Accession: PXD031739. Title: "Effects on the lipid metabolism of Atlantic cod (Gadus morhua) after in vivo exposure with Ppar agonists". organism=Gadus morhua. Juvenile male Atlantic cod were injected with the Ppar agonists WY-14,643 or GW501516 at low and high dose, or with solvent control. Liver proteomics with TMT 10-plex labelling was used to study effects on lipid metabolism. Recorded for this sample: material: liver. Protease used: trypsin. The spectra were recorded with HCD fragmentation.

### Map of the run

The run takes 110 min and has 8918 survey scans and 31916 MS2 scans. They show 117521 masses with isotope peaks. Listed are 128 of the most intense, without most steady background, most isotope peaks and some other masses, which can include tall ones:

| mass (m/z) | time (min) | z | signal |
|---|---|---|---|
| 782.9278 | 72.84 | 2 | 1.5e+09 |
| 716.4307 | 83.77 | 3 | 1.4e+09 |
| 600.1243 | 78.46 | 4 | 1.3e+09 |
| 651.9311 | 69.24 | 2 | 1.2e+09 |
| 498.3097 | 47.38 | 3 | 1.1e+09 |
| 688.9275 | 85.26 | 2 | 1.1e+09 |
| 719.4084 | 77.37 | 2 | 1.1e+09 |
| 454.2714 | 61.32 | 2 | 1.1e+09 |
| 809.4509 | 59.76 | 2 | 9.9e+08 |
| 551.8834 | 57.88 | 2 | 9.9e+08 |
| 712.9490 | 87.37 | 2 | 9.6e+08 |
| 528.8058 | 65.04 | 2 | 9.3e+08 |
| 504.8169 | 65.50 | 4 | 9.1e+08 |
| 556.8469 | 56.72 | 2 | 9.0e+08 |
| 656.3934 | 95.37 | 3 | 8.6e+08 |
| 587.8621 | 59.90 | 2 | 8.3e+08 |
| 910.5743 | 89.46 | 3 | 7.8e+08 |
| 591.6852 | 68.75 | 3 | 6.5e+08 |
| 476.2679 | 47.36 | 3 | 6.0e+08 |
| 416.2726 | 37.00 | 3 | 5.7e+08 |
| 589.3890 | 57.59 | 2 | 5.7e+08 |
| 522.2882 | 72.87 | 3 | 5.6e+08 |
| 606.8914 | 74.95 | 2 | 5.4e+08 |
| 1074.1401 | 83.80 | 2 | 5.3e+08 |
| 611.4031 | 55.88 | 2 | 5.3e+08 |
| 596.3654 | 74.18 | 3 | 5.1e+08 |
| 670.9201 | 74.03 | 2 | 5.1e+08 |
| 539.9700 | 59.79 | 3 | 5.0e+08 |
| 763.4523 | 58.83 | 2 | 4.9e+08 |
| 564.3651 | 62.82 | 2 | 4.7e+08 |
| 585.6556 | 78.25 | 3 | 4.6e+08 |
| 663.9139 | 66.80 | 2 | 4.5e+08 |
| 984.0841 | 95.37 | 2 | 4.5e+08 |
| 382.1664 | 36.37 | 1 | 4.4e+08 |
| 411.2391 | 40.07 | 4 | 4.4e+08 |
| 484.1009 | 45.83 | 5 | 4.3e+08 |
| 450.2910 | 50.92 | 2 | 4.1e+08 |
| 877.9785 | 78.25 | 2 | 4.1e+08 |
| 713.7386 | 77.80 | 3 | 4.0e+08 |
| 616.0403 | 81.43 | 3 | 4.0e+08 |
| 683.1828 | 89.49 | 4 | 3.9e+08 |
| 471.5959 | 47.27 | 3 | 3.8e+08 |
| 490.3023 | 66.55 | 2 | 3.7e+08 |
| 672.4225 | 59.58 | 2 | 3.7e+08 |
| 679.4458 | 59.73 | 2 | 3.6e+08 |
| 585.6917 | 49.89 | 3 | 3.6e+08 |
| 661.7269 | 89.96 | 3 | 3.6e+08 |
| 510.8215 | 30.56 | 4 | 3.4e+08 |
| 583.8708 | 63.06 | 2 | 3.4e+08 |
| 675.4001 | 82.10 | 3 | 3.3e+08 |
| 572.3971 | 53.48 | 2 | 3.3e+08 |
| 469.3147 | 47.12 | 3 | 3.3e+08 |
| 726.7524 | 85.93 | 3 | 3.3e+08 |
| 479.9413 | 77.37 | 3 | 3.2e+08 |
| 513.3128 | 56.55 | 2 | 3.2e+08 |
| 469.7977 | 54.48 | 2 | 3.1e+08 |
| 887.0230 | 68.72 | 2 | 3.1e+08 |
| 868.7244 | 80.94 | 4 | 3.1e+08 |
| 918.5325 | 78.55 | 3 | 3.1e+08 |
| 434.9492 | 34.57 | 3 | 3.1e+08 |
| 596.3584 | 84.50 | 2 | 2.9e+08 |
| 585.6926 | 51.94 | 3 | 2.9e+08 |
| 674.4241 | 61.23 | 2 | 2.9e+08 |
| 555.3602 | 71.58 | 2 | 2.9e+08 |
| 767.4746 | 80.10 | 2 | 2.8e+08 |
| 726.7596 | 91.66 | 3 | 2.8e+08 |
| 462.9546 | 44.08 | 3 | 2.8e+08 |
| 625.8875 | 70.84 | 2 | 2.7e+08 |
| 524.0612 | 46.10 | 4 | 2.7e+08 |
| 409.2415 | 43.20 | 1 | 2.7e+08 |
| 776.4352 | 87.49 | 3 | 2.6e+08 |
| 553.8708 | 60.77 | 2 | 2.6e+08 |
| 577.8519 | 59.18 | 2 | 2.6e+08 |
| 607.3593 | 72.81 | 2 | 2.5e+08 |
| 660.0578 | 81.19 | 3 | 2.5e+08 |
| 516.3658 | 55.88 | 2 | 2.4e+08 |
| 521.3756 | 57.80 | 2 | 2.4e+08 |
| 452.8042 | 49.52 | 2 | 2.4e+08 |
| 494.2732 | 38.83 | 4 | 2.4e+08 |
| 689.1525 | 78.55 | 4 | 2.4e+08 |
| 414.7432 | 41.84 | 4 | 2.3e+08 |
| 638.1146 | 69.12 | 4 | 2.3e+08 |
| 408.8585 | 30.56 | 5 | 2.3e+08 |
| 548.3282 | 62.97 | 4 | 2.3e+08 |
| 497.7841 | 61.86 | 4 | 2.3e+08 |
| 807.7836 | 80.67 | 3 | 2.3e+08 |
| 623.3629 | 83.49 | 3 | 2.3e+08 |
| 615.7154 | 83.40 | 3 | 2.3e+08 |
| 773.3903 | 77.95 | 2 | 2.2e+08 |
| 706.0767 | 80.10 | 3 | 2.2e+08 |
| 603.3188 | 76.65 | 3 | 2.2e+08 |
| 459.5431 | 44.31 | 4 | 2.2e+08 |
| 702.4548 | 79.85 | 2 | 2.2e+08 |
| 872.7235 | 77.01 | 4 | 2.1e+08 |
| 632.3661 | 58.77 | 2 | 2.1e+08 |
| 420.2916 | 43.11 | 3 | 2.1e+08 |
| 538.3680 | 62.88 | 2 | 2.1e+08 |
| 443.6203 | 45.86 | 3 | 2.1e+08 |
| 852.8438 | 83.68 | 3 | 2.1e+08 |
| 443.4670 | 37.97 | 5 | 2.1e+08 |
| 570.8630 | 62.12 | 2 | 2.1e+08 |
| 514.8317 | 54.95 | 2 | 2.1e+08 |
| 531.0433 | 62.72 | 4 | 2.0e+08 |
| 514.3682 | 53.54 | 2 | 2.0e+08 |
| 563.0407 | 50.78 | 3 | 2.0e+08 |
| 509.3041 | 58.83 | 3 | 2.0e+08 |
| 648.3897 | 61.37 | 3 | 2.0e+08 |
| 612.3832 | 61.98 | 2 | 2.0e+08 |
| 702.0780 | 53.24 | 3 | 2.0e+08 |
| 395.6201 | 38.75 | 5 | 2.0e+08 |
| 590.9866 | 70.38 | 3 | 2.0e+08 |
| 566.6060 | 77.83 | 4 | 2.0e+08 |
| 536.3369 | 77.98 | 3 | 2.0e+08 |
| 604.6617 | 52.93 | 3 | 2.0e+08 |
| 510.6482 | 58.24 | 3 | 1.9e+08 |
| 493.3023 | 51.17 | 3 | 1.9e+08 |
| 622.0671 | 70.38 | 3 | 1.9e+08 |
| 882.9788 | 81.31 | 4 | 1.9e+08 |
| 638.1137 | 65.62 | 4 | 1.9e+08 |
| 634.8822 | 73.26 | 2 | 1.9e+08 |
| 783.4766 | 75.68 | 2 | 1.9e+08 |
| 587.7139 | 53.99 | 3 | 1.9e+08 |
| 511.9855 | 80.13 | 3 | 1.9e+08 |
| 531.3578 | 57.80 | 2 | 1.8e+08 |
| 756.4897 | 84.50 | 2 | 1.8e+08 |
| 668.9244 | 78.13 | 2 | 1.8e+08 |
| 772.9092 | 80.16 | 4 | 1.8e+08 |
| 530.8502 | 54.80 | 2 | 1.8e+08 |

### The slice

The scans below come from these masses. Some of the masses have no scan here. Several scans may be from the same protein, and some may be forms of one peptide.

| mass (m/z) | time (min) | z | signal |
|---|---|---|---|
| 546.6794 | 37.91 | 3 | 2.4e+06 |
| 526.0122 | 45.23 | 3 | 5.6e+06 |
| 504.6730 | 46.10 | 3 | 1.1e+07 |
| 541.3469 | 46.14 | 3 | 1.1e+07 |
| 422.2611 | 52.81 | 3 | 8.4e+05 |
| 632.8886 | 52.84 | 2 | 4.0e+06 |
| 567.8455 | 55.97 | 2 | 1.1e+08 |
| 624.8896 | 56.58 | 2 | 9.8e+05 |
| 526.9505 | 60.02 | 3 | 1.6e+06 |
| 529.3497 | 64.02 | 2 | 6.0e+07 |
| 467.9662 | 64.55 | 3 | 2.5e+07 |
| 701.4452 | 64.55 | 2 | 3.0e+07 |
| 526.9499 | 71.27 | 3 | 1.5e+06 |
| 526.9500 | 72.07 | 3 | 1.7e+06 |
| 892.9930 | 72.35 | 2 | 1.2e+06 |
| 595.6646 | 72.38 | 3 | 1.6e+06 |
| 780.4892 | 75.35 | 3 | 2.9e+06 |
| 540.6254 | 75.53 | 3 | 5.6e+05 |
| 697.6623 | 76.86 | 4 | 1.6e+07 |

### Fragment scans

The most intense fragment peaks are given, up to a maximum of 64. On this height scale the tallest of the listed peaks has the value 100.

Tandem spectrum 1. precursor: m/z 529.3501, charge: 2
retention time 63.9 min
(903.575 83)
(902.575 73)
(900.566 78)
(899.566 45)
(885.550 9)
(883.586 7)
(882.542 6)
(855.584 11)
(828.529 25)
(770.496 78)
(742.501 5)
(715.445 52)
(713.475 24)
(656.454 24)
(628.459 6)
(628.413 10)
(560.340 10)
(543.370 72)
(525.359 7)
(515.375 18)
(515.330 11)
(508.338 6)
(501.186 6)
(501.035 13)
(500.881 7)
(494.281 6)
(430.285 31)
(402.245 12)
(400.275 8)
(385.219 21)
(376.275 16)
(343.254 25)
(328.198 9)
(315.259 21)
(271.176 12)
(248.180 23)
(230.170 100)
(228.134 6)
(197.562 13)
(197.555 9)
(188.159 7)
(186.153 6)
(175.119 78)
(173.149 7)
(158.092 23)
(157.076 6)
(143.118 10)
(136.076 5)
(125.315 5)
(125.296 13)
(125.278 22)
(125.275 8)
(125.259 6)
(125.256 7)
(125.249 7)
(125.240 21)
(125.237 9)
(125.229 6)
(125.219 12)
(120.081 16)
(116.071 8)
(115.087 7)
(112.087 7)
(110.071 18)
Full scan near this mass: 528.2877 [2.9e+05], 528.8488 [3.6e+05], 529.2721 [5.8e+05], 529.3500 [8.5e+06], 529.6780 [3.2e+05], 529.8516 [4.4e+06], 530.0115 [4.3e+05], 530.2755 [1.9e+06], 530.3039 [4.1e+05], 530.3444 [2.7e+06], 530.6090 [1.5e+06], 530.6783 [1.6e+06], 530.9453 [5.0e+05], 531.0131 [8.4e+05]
Best match: (+229.16)-LSLIGGIR [almost certain]
Peaks accounted for: 230.170 -> whole tag | 770.496 -> b6 | 175.119 -> y1 | 543.370 -> b3 | 715.445 -> y7 | 430.285 -> b2 | 343.254 -> b1 | 656.454 -> b4 | 713.475 -> b5 | 158.092 -> y1-NH3 | 315.259 -> a1 | 385.219 -> y4-NH3 | 515.375 -> a3 | 271.176 -> y2-NH3 | 402.245 -> y4 | 515.330 -> y5 | 855.584 -> a7 | 628.413 -> y6 | 328.198 -> y3-NH3 | 112.087 -> immonium R-NH3 | 525.359 -> b3-H2O | 883.586 -> b7 | 228.134 -> int(IGG) | 628.459 -> a4 | 742.501 -> a6

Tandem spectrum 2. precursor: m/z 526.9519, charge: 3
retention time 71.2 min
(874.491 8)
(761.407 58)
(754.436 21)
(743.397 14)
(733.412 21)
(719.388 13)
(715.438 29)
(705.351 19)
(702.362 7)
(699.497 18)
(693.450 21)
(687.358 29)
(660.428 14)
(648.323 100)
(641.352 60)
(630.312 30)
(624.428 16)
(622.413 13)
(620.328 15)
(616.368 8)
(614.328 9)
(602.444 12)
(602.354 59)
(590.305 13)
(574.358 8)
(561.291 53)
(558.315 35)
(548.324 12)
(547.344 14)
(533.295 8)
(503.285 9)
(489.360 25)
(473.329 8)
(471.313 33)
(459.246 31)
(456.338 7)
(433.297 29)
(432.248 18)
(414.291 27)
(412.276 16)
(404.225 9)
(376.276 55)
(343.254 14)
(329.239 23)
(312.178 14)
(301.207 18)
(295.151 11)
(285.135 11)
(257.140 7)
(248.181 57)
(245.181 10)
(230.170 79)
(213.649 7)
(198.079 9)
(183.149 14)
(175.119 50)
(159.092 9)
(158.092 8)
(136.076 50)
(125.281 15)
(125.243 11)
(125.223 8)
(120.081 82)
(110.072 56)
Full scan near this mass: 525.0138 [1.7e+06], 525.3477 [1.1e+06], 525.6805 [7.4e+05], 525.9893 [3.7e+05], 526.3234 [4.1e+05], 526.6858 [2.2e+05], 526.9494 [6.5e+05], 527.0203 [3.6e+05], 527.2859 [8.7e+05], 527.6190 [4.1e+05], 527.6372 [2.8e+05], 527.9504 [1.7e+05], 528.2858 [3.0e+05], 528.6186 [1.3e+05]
Best match: (+229.16)-AMESLIM(+15.99)VFHR [almost certain]
Peaks accounted for: 648.323 -> b4 | 120.081 -> immonium F | 230.170 -> whole tag | 641.352 -> y5-CH4SO | 761.407 -> b5 | 110.072 -> immonium H | 561.291 -> b3 | 175.119 -> y1 | 558.315 -> y4 | 459.246 -> y3 | 630.312 -> b4-H2O | 754.436 -> y6-CH4SO | 733.412 -> a5 | 705.351 -> y5 | 301.207 -> b1 | 432.248 -> b2 | 620.328 -> a4 | 743.397 -> b5-H2O | 312.178 -> y2 | 295.151 -> y2-NH3 | 533.295 -> a3 | 158.092 -> y1-NH3 | 874.491 -> b6

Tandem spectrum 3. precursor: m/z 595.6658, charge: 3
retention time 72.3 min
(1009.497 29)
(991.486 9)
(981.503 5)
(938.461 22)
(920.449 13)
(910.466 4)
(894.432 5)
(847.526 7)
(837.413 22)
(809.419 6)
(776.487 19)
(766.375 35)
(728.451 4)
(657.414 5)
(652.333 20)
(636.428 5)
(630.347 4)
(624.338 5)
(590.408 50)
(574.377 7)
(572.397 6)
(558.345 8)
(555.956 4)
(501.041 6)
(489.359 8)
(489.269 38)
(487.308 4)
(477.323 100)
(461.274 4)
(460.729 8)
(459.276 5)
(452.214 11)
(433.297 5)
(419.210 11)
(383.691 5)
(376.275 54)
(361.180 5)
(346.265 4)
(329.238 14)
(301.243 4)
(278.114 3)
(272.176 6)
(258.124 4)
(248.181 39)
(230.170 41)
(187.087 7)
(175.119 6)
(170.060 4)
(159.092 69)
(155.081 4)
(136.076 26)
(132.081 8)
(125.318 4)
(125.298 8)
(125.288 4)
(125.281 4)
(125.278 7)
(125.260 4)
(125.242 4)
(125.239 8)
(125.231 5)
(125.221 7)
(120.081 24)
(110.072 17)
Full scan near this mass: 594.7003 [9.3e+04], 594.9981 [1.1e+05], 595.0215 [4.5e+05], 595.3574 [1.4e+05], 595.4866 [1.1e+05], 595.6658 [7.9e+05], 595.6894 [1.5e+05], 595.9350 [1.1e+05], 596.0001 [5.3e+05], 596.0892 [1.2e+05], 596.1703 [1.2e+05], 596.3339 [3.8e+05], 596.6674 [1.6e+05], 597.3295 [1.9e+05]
Best match: (+229.16)-VC(+57.02)YNATAWLTK(+229.16) [almost certain]
Peaks accounted for: 477.323 -> y2 | 159.092 -> immonium W | 376.275 -> y1 | 590.408 -> y3 | 230.170 -> whole tag | 489.269 -> b2 | 766.375 -> b4 | 1009.497 -> b7 | 136.076 -> immonium Y | 938.461 -> b6 | 837.413 -> b5 | 652.333 -> b3 | 776.487 -> y4 | 329.238 -> b1 | 920.449 -> b6-H2O | 991.486 -> b7-H2O | 847.526 -> y5 | 809.419 -> a5 | 572.397 -> y3-H2O | 981.503 -> a7 | 624.338 -> a3 | 258.124 -> int(AW) | 301.243 -> a1 | 910.466 -> a6 | 461.274 -> a2 | 278.114 -> int(YN)

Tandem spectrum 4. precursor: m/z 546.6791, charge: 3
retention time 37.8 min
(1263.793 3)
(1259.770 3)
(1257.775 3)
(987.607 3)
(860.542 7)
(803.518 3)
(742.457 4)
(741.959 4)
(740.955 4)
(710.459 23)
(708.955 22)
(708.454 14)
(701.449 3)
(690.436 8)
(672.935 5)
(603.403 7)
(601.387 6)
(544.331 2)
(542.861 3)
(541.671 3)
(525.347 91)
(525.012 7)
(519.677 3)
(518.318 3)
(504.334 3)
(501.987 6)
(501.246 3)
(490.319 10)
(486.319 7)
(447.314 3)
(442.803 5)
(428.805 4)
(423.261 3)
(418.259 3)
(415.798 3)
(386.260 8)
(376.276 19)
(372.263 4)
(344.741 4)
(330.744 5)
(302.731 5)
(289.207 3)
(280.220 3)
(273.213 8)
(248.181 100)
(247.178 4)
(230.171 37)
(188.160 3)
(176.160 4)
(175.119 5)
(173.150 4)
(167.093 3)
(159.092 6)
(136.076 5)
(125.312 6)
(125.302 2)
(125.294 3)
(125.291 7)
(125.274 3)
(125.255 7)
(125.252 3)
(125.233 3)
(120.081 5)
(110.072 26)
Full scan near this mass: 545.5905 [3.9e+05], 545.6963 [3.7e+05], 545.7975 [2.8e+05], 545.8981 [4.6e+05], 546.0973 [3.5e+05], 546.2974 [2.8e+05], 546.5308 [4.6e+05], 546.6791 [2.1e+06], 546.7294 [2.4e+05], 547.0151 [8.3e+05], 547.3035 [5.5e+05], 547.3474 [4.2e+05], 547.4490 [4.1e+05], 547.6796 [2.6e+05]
Best match: (+229.16)-K(+229.16)TM(+15.99)LSLNK(+229.16) [highly likely]
Peaks accounted for: 525.347 -> precursor-CH4SO^3+ | 230.171 -> whole tag | 376.276 -> y1 | 490.319 -> y2 | 690.436 -> y4 | 603.403 -> y3 | 344.741 -> b2^2+ | 987.607 -> y7-CH4SO | 518.318 -> b5^2+ | 418.259 -> b3^2+ | 803.518 -> y5

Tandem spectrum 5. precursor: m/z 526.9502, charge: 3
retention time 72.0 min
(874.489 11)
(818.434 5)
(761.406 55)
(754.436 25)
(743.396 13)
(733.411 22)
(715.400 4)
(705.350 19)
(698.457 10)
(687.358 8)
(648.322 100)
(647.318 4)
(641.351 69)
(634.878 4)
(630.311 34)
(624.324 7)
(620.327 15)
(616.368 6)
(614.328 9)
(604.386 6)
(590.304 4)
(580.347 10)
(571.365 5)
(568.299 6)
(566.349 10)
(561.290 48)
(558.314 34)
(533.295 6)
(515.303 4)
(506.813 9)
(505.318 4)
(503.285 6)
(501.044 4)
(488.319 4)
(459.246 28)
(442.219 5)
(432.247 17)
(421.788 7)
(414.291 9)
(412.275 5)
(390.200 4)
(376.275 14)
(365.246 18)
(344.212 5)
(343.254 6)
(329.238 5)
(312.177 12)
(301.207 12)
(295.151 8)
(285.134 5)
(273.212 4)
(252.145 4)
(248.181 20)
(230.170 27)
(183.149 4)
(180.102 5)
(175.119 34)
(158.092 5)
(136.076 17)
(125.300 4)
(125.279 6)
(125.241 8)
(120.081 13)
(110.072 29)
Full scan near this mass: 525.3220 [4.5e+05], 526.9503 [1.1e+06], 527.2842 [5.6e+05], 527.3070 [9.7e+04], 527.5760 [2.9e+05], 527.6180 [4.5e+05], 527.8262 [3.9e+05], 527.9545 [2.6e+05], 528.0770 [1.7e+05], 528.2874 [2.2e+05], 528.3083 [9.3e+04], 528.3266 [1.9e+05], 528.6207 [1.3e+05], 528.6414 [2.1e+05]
Same precursor as scan 2. Shared peaks include scan 2's b4, b5, b6, y1, y2, y3, y4 and y5.
Best match: (+229.16)-AMESLIM(+15.99)VFHR [almost certain]
Peaks accounted for: 648.322 -> b4 | 641.351 -> y5-CH4SO | 761.406 -> b5 | 561.290 -> b3 | 630.311 -> b4-H2O | 558.314 -> y4 | 175.119 -> y1 | 110.072 -> immonium H | 459.246 -> y3 | 230.170 -> whole tag | 754.436 -> y6-CH4SO | 733.411 -> a5 | 705.350 -> y5 | 432.247 -> b2 | 620.327 -> a4 | 120.081 -> immonium F | 743.396 -> b5-H2O | 312.177 -> y2 | 301.207 -> b1 | 874.489 -> b6 | 295.151 -> y2-NH3 | 533.295 -> a3 | 285.134 -> int(FH) | 818.434 -> y6 | 442.219 -> y3-NH3 | 158.092 -> y1-NH3 | 273.212 -> a1

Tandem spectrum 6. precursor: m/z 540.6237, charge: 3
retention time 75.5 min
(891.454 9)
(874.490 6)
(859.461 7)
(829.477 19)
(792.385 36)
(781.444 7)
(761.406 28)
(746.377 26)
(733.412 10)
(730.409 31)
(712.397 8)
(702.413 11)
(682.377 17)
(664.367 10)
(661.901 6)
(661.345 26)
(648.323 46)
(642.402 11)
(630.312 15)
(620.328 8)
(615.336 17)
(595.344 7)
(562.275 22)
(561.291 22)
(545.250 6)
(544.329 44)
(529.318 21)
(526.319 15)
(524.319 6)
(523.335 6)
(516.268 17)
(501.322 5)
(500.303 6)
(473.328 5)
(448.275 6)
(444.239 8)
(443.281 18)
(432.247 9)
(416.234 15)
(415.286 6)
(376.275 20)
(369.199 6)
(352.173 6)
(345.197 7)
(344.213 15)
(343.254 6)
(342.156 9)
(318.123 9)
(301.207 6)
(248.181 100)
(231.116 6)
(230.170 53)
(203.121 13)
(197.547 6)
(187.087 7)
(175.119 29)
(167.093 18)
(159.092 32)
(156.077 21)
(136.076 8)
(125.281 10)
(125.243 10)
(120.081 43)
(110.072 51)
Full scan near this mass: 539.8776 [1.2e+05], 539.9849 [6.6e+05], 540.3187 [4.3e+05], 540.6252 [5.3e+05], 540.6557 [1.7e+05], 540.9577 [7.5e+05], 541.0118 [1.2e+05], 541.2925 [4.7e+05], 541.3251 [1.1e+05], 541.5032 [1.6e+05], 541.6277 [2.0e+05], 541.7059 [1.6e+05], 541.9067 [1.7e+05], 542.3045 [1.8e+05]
Compared with scan 2, the neutral mass is about 41.02 Da heavier. The peaks in common include that scan's b1, b2, b3, b4, b5, b6 and y1. Shifted by that mass: scan 2's y5 to 746.377.
Best match: (+229.16)-AMESLIMVFH(+57.02)R [highly likely]
Peaks accounted for: 230.170 -> whole tag | 110.072 -> immonium H | 648.323 -> b4 | 120.081 -> immonium F | 175.119 -> y1 | 761.406 -> b5 | 746.377 -> y5 | 561.291 -> b3 | 615.336 -> y4 | 516.268 -> y3 | 630.312 -> b4-H2O | 733.412 -> a5 | 432.247 -> b2 | 620.328 -> a4 | 859.461 -> y6 | 301.207 -> b1 | 874.490 -> b6 | 369.199 -> y2 | 352.173 -> y2-NH3

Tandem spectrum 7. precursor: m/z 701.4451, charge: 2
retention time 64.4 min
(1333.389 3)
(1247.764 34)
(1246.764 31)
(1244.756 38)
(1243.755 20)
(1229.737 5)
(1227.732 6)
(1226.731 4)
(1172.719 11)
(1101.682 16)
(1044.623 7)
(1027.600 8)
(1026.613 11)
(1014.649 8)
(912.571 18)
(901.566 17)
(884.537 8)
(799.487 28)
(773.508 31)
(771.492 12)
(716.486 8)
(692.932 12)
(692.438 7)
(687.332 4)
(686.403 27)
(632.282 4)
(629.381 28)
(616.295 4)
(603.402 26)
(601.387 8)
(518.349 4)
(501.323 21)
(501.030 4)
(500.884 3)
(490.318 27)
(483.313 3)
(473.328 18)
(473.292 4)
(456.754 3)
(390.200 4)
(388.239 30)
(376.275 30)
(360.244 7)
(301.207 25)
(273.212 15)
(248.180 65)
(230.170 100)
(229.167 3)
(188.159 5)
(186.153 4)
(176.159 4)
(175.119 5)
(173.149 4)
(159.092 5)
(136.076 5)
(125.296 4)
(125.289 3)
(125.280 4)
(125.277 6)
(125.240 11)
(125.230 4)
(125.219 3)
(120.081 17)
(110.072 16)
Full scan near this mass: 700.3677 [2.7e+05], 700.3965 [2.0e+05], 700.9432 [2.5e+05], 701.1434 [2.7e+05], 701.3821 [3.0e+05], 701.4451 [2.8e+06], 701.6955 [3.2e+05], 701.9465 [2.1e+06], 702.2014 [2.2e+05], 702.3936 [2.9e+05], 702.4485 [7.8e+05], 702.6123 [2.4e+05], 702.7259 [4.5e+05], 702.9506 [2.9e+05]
Best match: (+229.16)-ASLQGLLNK(+229.16) [almost certain]
Peaks accounted for: 230.170 -> whole tag | 773.508 -> y5 | 376.275 -> y1 | 388.239 -> b2 | 799.487 -> b6 | 629.381 -> b4 | 490.318 -> y2 | 686.403 -> b5 | 603.402 -> y3 | 301.207 -> b1 | 501.323 -> b3 | 473.328 -> a3 | 912.571 -> b7 | 901.566 -> y6 | 1101.682 -> y8 | 273.212 -> a1 | 692.932 -> precursor-NH3^2+ | 771.492 -> a6 | 1026.613 -> b8 | 1014.649 -> y7 | 716.486 -> y4 | 884.537 -> y6-NH3 | 601.387 -> a4 | 360.244 -> a2 | 692.438 -> precursor-H2O^2+ | 473.292 -> y2-NH3 | 483.313 -> b3-H2O

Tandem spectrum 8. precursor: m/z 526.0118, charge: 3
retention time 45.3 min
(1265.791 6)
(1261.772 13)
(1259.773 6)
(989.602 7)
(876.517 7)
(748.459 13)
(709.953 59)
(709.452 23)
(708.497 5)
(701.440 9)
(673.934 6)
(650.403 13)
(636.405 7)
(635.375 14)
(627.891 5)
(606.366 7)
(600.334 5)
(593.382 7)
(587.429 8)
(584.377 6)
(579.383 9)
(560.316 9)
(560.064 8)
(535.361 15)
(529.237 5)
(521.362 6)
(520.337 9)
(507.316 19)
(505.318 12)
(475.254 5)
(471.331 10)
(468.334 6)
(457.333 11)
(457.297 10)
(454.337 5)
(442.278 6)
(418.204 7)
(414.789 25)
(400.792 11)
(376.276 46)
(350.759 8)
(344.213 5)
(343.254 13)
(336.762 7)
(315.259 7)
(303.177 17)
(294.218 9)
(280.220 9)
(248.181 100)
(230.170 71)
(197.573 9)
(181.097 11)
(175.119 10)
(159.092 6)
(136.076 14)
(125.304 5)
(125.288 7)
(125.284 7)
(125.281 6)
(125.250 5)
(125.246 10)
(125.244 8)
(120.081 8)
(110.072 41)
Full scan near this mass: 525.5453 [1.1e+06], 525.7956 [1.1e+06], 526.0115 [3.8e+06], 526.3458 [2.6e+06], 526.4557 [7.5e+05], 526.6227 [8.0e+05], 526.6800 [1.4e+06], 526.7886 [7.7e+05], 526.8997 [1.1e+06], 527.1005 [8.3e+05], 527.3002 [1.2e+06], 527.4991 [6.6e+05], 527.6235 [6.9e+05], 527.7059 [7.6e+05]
Best match: (+229.16)-K(+229.16)IQLQMK(+229.16) [almost certain]
Peaks accounted for: 230.170 -> whole tag | 376.276 -> y1 | 414.789 -> b3^2+ | 507.316 -> y2 | 535.361 -> b5^2+ | 635.375 -> y3 | 748.459 -> y4 | 471.331 -> b4^2+ | 520.337 -> precursor-NH3^3+ | 294.218 -> b1^2+ | 587.429 -> b1 | 350.759 -> b2^2+ | 989.602 -> y6 | 876.517 -> y5

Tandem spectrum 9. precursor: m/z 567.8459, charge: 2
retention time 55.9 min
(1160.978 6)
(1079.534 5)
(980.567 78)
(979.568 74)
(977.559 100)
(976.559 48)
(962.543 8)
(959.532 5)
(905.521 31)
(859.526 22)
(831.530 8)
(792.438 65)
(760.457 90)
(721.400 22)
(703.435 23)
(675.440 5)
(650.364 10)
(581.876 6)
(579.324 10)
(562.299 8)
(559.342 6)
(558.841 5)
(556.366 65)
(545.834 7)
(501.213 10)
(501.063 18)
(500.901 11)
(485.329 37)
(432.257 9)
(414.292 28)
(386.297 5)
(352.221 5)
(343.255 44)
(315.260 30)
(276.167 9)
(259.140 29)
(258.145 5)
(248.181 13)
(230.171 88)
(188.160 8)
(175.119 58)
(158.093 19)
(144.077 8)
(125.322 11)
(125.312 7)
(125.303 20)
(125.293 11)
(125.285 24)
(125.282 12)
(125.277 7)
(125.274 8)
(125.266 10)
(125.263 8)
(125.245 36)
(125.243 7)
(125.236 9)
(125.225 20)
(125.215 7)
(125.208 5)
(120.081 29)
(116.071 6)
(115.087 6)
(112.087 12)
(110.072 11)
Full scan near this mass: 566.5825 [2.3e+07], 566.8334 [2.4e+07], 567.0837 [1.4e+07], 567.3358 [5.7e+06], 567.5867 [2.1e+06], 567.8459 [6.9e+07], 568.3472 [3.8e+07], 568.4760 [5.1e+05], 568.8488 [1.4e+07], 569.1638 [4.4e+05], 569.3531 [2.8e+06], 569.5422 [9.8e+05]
Best match: (+229.16)-LAAAFGVTR [almost certain]
Peaks accounted for: 760.457 -> b6 | 230.171 -> whole tag | 556.366 -> b4 | 792.438 -> y8 | 175.119 -> y1 | 343.255 -> b1 | 485.329 -> b3 | 315.260 -> a1 | 259.140 -> y2-NH3 | 120.081 -> immonium F | 414.292 -> b2 | 703.435 -> b5 | 721.400 -> y7 | 859.526 -> b7 | 158.093 -> y1-NH3 | 112.087 -> immonium R-NH3 | 579.324 -> y5 | 650.364 -> y6 | 432.257 -> y4 | 276.167 -> y2 | 831.530 -> a7 | 562.299 -> y5-NH3 | 559.342 -> precursor-H2O^2+ iso1 | 558.841 -> precursor-H2O^2+ | 258.145 -> int(GVT) | 386.297 -> a2 | 675.440 -> a5

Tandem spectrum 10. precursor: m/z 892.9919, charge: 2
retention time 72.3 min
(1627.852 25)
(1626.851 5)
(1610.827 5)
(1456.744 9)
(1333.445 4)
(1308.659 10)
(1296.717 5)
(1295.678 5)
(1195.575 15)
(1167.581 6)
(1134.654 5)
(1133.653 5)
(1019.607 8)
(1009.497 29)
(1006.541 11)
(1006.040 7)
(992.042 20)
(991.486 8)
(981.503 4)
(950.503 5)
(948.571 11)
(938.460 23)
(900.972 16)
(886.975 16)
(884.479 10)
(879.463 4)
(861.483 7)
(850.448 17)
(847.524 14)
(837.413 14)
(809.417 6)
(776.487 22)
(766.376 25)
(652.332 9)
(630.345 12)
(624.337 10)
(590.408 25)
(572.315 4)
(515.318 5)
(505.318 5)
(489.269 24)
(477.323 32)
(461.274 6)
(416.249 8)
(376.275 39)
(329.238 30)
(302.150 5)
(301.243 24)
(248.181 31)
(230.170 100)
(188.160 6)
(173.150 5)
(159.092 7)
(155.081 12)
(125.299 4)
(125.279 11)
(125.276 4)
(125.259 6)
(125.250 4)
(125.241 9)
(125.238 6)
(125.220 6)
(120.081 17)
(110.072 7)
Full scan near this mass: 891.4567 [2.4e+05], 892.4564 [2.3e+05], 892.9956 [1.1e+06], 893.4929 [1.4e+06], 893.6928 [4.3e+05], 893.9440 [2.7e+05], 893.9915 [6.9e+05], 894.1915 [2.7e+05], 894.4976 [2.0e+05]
Same neutral mass as scan 3, at another charge and at about the same time. Recurring here: that scan's b5, b6, b7, y1, y2, y3, y4 and y5.
Best match: (+229.16)-VC(+57.02)YNATAWLTK(+229.16) [almost certain]
Peaks accounted for: 230.170 -> whole tag | 376.275 -> y1 | 477.323 -> y2 | 329.238 -> b1 | 1009.497 -> b7 | 590.408 -> y3 | 766.376 -> b4 | 301.243 -> a1 | 489.269 -> b2 | 938.460 -> b6 | 776.487 -> y4 | 1195.575 -> b8 | 847.524 -> y5 | 837.413 -> b5 | 948.571 -> y6 | 1308.659 -> b9 | 624.337 -> a3 | 884.479 -> precursor-NH3^2+ | 1456.744 -> y10 | 652.332 -> b3 | 1019.607 -> y7 | 991.486 -> b7-H2O | 159.092 -> immonium W | 461.274 -> a2 | 1167.581 -> a8 | 809.417 -> a5 | 1134.654 -> y8 iso1 | 1133.653 -> y8 | 1296.717 -> y9 | 981.503 -> a7

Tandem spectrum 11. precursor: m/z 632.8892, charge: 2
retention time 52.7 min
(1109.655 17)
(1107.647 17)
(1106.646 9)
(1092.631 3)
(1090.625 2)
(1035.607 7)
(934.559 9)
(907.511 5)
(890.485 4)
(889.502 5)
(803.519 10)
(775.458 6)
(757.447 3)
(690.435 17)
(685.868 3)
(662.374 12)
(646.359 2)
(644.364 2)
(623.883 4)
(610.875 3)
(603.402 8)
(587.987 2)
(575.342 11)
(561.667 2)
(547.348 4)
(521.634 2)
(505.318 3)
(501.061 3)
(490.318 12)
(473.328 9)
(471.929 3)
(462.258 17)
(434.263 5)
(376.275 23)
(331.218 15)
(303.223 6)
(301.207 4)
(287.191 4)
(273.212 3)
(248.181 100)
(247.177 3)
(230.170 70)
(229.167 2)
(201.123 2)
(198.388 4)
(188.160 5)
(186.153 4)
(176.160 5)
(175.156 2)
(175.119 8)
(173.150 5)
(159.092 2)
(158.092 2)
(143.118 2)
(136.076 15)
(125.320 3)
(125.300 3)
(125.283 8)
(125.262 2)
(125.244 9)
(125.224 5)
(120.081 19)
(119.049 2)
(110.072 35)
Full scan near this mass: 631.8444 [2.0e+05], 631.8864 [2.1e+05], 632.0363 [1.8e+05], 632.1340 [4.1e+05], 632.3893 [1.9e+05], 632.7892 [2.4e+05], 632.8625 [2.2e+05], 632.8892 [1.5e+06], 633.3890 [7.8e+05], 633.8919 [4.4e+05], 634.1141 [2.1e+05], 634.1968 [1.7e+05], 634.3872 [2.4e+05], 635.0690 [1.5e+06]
Compared with scan 4, the neutral mass is about 373.25 Da lighter. The peaks in common include scan 4's y1, y2, y3, y4 and y5.
Best match: (+229.16)-TMLSLNK(+229.16) [almost certain]
Peaks accounted for: 230.170 -> whole tag | 376.275 -> y1 | 690.435 -> y4 | 462.258 -> b2 | 331.218 -> b1 | 662.374 -> b4 | 490.318 -> y2 | 575.342 -> b3 | 803.519 -> y5 | 934.559 -> y6 | 603.402 -> y3 | 303.223 -> a1 | 775.458 -> b5 | 889.502 -> b6 | 434.263 -> a2 | 547.348 -> a3 | 623.883 -> precursor-H2O^2+ | 757.447 -> b5-H2O | 644.364 -> b4-H2O

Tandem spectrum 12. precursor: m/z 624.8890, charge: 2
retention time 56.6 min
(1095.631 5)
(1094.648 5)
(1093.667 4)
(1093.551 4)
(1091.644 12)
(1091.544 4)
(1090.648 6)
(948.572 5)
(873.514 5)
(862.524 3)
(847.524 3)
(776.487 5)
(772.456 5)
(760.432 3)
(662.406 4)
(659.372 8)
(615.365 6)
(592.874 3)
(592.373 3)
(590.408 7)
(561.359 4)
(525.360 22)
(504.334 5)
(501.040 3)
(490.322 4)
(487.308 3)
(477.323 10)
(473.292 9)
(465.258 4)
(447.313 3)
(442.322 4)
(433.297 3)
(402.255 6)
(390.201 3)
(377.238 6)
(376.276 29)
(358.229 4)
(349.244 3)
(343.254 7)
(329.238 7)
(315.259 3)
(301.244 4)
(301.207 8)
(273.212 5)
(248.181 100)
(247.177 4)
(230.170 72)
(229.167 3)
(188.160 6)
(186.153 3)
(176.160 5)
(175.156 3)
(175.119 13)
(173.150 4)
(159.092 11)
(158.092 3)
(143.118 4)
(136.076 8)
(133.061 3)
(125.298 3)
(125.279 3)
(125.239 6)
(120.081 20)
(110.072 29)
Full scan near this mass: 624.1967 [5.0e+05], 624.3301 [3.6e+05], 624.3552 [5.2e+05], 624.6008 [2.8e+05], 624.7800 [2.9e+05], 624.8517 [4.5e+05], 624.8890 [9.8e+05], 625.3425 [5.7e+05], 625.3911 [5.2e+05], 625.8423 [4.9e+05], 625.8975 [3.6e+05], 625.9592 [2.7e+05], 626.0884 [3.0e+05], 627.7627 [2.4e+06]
Compared with scan 10, this peptide measures about 536.21 Da lighter. Recurring here: scan 10's y1, y2, y3, y4, y5 and y6. Moved by the same mass: scan 10's b5 to 301.207 (b1 here), b6 to 402.255 (b2 here), b7 to 473.292 (b3 here), b8 to 659.372 (b4 here), b9 to 772.456 (b5 here).
Best match: (+229.16)-ATAWLTK(+229.16) [almost certain]
Peaks accounted for: 230.170 -> whole tag | 376.276 -> y1 | 159.092 -> immonium W | 477.323 -> y2 | 473.292 -> b3 | 659.372 -> b4 | 301.207 -> b1 | 590.408 -> y3 | 402.255 -> b2 | 772.456 -> b5 | 273.212 -> a1 | 776.487 -> y4 | 948.572 -> y6 | 847.524 -> y5

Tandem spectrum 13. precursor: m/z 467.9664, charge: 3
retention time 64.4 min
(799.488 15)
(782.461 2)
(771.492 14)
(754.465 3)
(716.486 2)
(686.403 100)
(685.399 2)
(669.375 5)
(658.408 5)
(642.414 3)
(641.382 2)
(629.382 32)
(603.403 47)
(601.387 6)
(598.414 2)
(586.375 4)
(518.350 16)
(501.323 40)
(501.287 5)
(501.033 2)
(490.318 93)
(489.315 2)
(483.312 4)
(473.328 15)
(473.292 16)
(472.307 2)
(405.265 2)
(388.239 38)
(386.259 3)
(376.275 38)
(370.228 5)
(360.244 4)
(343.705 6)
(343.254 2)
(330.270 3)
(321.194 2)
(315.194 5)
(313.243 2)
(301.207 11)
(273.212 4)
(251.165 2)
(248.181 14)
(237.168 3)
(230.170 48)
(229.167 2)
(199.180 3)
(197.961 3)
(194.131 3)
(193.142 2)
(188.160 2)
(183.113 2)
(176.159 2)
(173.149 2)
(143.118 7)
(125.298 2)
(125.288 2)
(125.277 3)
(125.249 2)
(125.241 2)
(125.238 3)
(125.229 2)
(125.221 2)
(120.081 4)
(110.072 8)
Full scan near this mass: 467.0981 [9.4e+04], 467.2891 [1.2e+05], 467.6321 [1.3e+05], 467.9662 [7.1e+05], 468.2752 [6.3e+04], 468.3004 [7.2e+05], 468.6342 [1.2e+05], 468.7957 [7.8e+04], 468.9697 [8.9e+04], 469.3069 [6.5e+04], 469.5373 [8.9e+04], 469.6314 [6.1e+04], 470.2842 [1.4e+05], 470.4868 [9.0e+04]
Same neutral mass as scan 7, in a different charge state and at about the same time. The peaks in common include scan 7's b3, b4, b5, b6, y1, y2, y3 and y4.
Best match: (+229.16)-ASLQGLLNK(+229.16) [almost certain]
Peaks accounted for: 686.403 -> b5 | 490.318 -> y2 | 230.170 -> whole tag | 603.403 -> y3 | 501.323 -> b3 | 388.239 -> b2 | 376.275 -> y1 | 629.382 -> b4 | 473.292 -> y2-NH3 | 473.328 -> a3 | 799.488 -> b6 | 771.492 -> a6 | 301.207 -> b1 | 601.387 -> a4 | 658.408 -> a5 | 370.228 -> b2-H2O | 669.375 -> b5-NH3 | 586.375 -> y3-NH3 | 483.312 -> b3-H2O | 273.212 -> a1 | 360.244 -> a2 | 782.461 -> b6-NH3 | 472.307 -> y2-H2O | 716.486 -> y4

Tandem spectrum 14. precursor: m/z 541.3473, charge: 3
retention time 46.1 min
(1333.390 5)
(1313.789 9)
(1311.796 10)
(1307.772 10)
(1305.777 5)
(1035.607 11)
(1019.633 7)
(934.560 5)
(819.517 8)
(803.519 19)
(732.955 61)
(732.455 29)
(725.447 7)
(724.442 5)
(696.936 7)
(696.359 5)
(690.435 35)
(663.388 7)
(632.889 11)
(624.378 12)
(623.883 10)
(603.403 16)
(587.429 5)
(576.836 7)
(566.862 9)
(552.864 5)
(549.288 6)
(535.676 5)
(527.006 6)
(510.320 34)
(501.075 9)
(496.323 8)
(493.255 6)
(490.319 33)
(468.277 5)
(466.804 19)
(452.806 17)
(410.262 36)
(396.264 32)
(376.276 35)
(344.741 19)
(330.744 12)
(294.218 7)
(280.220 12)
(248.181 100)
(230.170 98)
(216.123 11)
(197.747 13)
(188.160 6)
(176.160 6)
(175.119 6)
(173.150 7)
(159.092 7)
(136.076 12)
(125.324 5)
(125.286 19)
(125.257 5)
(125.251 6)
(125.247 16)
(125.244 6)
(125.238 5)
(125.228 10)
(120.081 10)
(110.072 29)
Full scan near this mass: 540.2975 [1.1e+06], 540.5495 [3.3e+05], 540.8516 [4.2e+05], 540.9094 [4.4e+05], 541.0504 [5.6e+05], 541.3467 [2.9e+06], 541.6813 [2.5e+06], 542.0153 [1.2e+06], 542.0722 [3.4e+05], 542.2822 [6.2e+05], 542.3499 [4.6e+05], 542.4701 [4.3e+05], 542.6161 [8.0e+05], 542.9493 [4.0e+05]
Relative to scan 4, this peptide measures about 16.00 Da lighter. Recurring here: that scan's b2^2+, y1, y2, y3, y4 and y5. Shifted by that mass, divided by the ion's charge: that scan's b3^2+ to 410.262, b5^2+ to 510.320.
Best match: (+229.16)-K(+229.16)TMLSLNK(+229.16) [almost certain]
Peaks accounted for: 230.170 -> whole tag | 410.262 -> b3^2+ | 376.276 -> y1 | 690.435 -> y4 | 510.320 -> b5^2+ | 490.319 -> y2 | 466.804 -> b4^2+ | 344.741 -> b2^2+ | 803.519 -> y5 | 603.403 -> y3 | 1035.607 -> y7 | 623.883 -> b7^2+ | 566.862 -> b6^2+ | 819.517 -> b3 | 294.218 -> b1^2+ | 1019.633 -> b5 | 587.429 -> b1 | 535.676 -> precursor-NH3^3+ | 934.560 -> y6

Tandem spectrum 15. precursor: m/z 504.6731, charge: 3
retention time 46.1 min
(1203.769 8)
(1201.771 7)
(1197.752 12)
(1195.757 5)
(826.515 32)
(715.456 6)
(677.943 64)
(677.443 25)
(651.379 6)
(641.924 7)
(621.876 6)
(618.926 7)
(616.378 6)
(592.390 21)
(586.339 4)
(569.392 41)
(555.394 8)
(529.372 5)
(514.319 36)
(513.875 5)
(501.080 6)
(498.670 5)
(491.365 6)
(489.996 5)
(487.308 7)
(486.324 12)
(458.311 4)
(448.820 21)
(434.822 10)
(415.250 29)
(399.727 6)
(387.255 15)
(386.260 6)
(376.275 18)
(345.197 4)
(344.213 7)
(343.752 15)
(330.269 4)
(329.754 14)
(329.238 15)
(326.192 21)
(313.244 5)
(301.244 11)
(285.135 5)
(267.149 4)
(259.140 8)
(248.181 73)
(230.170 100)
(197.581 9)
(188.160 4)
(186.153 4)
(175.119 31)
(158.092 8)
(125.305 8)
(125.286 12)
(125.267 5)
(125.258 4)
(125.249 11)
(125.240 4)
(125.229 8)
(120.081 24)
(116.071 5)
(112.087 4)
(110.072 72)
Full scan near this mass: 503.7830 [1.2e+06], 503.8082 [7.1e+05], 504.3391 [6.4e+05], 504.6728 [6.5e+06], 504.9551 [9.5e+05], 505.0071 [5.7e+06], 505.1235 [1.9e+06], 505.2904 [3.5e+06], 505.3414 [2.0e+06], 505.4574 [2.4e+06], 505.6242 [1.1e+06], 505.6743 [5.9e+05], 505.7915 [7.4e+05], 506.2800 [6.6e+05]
Best match: (+229.16)-VK(+229.16)PLLQVTR [almost certain]
Peaks accounted for: 230.170 -> whole tag | 569.392 -> b6^2+ | 826.515 -> y7 | 175.119 -> y1 | 592.390 -> y8^2+ | 448.820 -> b4^2+ | 343.752 -> b2^2+ | 329.238 -> b1 | 301.244 -> a1 | 259.140 -> y2-NH3 | 158.092 -> y1-NH3 | 618.926 -> b7^2+ | 616.378 -> y5 | 498.670 -> precursor-H2O^3+ | 112.087 -> immonium R-NH3

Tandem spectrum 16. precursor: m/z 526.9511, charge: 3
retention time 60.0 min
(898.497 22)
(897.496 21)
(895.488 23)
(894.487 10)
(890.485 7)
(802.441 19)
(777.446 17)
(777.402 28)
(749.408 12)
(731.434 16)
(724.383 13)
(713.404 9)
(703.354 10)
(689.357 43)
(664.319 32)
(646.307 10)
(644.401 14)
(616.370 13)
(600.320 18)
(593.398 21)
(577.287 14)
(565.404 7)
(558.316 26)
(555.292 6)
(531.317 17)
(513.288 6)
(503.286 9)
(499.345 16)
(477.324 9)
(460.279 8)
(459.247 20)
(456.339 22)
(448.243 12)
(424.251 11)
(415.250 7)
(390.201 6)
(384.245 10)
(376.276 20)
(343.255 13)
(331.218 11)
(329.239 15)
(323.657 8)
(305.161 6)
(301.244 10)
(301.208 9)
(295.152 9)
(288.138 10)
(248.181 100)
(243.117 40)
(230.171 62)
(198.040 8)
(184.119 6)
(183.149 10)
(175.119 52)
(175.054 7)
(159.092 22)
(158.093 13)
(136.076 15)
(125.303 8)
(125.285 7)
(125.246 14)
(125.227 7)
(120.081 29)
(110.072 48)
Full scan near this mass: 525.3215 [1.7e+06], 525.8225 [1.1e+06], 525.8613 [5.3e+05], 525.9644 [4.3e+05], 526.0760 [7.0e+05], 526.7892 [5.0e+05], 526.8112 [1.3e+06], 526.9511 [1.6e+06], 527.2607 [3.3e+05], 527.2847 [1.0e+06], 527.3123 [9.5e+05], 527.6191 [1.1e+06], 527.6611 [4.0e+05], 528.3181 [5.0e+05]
The same precursor as scan 2, but 11 min earlier. A modification may sit on another residue here, which would move the fragments between the two sites. The peaks in common include that scan's b1, y1, y3 and y4.
Best match: (+229.16)-AM(+15.99)ESLIMVFHR [almost certain]
Peaks accounted for: 230.171 -> whole tag | 175.119 -> y1 | 110.072 -> immonium H | 689.357 -> y5 | 664.319 -> b4 | 120.081 -> immonium F | 777.402 -> b5 | 558.316 -> y4 | 898.497 -> y7-NH3 | 459.247 -> y3 | 802.441 -> y6 | 600.320 -> b4-CH4SO | 577.287 -> b3 | 158.093 -> y1-NH3 | 749.408 -> a5 | 448.243 -> b2 | 646.307 -> b4-H2O | 384.245 -> b2-CH4SO | 301.208 -> b1 | 713.404 -> b5-CH4SO | 295.152 -> y2-NH3 | 890.485 -> b6 | 513.288 -> b3-CH4SO

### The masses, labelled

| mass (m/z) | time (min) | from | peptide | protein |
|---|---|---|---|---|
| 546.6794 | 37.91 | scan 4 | (+229.16)-K(+229.16)TM(+15.99)LSLNK(+229.16) | HADHB |
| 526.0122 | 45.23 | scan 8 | (+229.16)-K(+229.16)IQLQMK(+229.16) | MYH11 |
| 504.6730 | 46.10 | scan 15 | (+229.16)-VK(+229.16)PLLQVTR | MYH11 |
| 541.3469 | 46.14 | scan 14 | (+229.16)-K(+229.16)TMLSLNK(+229.16) | HADHB |
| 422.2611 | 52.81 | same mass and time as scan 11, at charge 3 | (+229.16)-TMLSLNK(+229.16) | HADHB |
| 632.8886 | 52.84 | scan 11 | (+229.16)-TMLSLNK(+229.16) | HADHB |
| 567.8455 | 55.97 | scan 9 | (+229.16)-LAAAFGVTR | HADHB |
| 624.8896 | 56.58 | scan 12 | (+229.16)-ATAWLTK(+229.16) | MYH11 |
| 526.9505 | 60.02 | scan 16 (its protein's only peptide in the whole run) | (+229.16)-AM(+15.99)ESLIMVFHR | s100a10a (rests on one peptide) |
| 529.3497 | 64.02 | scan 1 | (+229.16)-LSLIGGIR | HADHB |
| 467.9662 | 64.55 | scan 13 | (+229.16)-ASLQGLLNK(+229.16) | HADHB |
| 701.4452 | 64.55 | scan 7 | (+229.16)-ASLQGLLNK(+229.16) | HADHB |
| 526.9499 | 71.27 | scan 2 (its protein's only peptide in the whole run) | (+229.16)-AMESLIM(+15.99)VFHR | s100a10a (rests on one peptide) |
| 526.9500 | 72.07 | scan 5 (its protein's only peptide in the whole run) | (+229.16)-AMESLIM(+15.99)VFHR | s100a10a (rests on one peptide) |
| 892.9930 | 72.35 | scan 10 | (+229.16)-VC(+57.02)YNATAWLTK(+229.16) | MYH11 |
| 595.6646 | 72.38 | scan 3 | (+229.16)-VC(+57.02)YNATAWLTK(+229.16) | MYH11 |
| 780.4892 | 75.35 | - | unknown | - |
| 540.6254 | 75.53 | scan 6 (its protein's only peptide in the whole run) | (+229.16)-AMESLIMVFH(+57.02)R | s100a10a (rests on one peptide) |
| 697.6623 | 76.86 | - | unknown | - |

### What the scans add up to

- Scans 1, 4, 7, 9, 11, 13 and 14: 5 peptides of Trifunctional enzyme subunit beta, mitochondrial (HADHB, A0A8C5AKX5). These scans cover residues 67-75, 166-173, 181-188 and 215-223 of its 522 residues.
- Scans 3, 8, 10, 12 and 15: 4 peptides of Myosin heavy chain 11 (MYH11, A0A8C5BEQ1). These scans cover residues 460-470, 735-743 and 1530-1536 of its 1847 residues.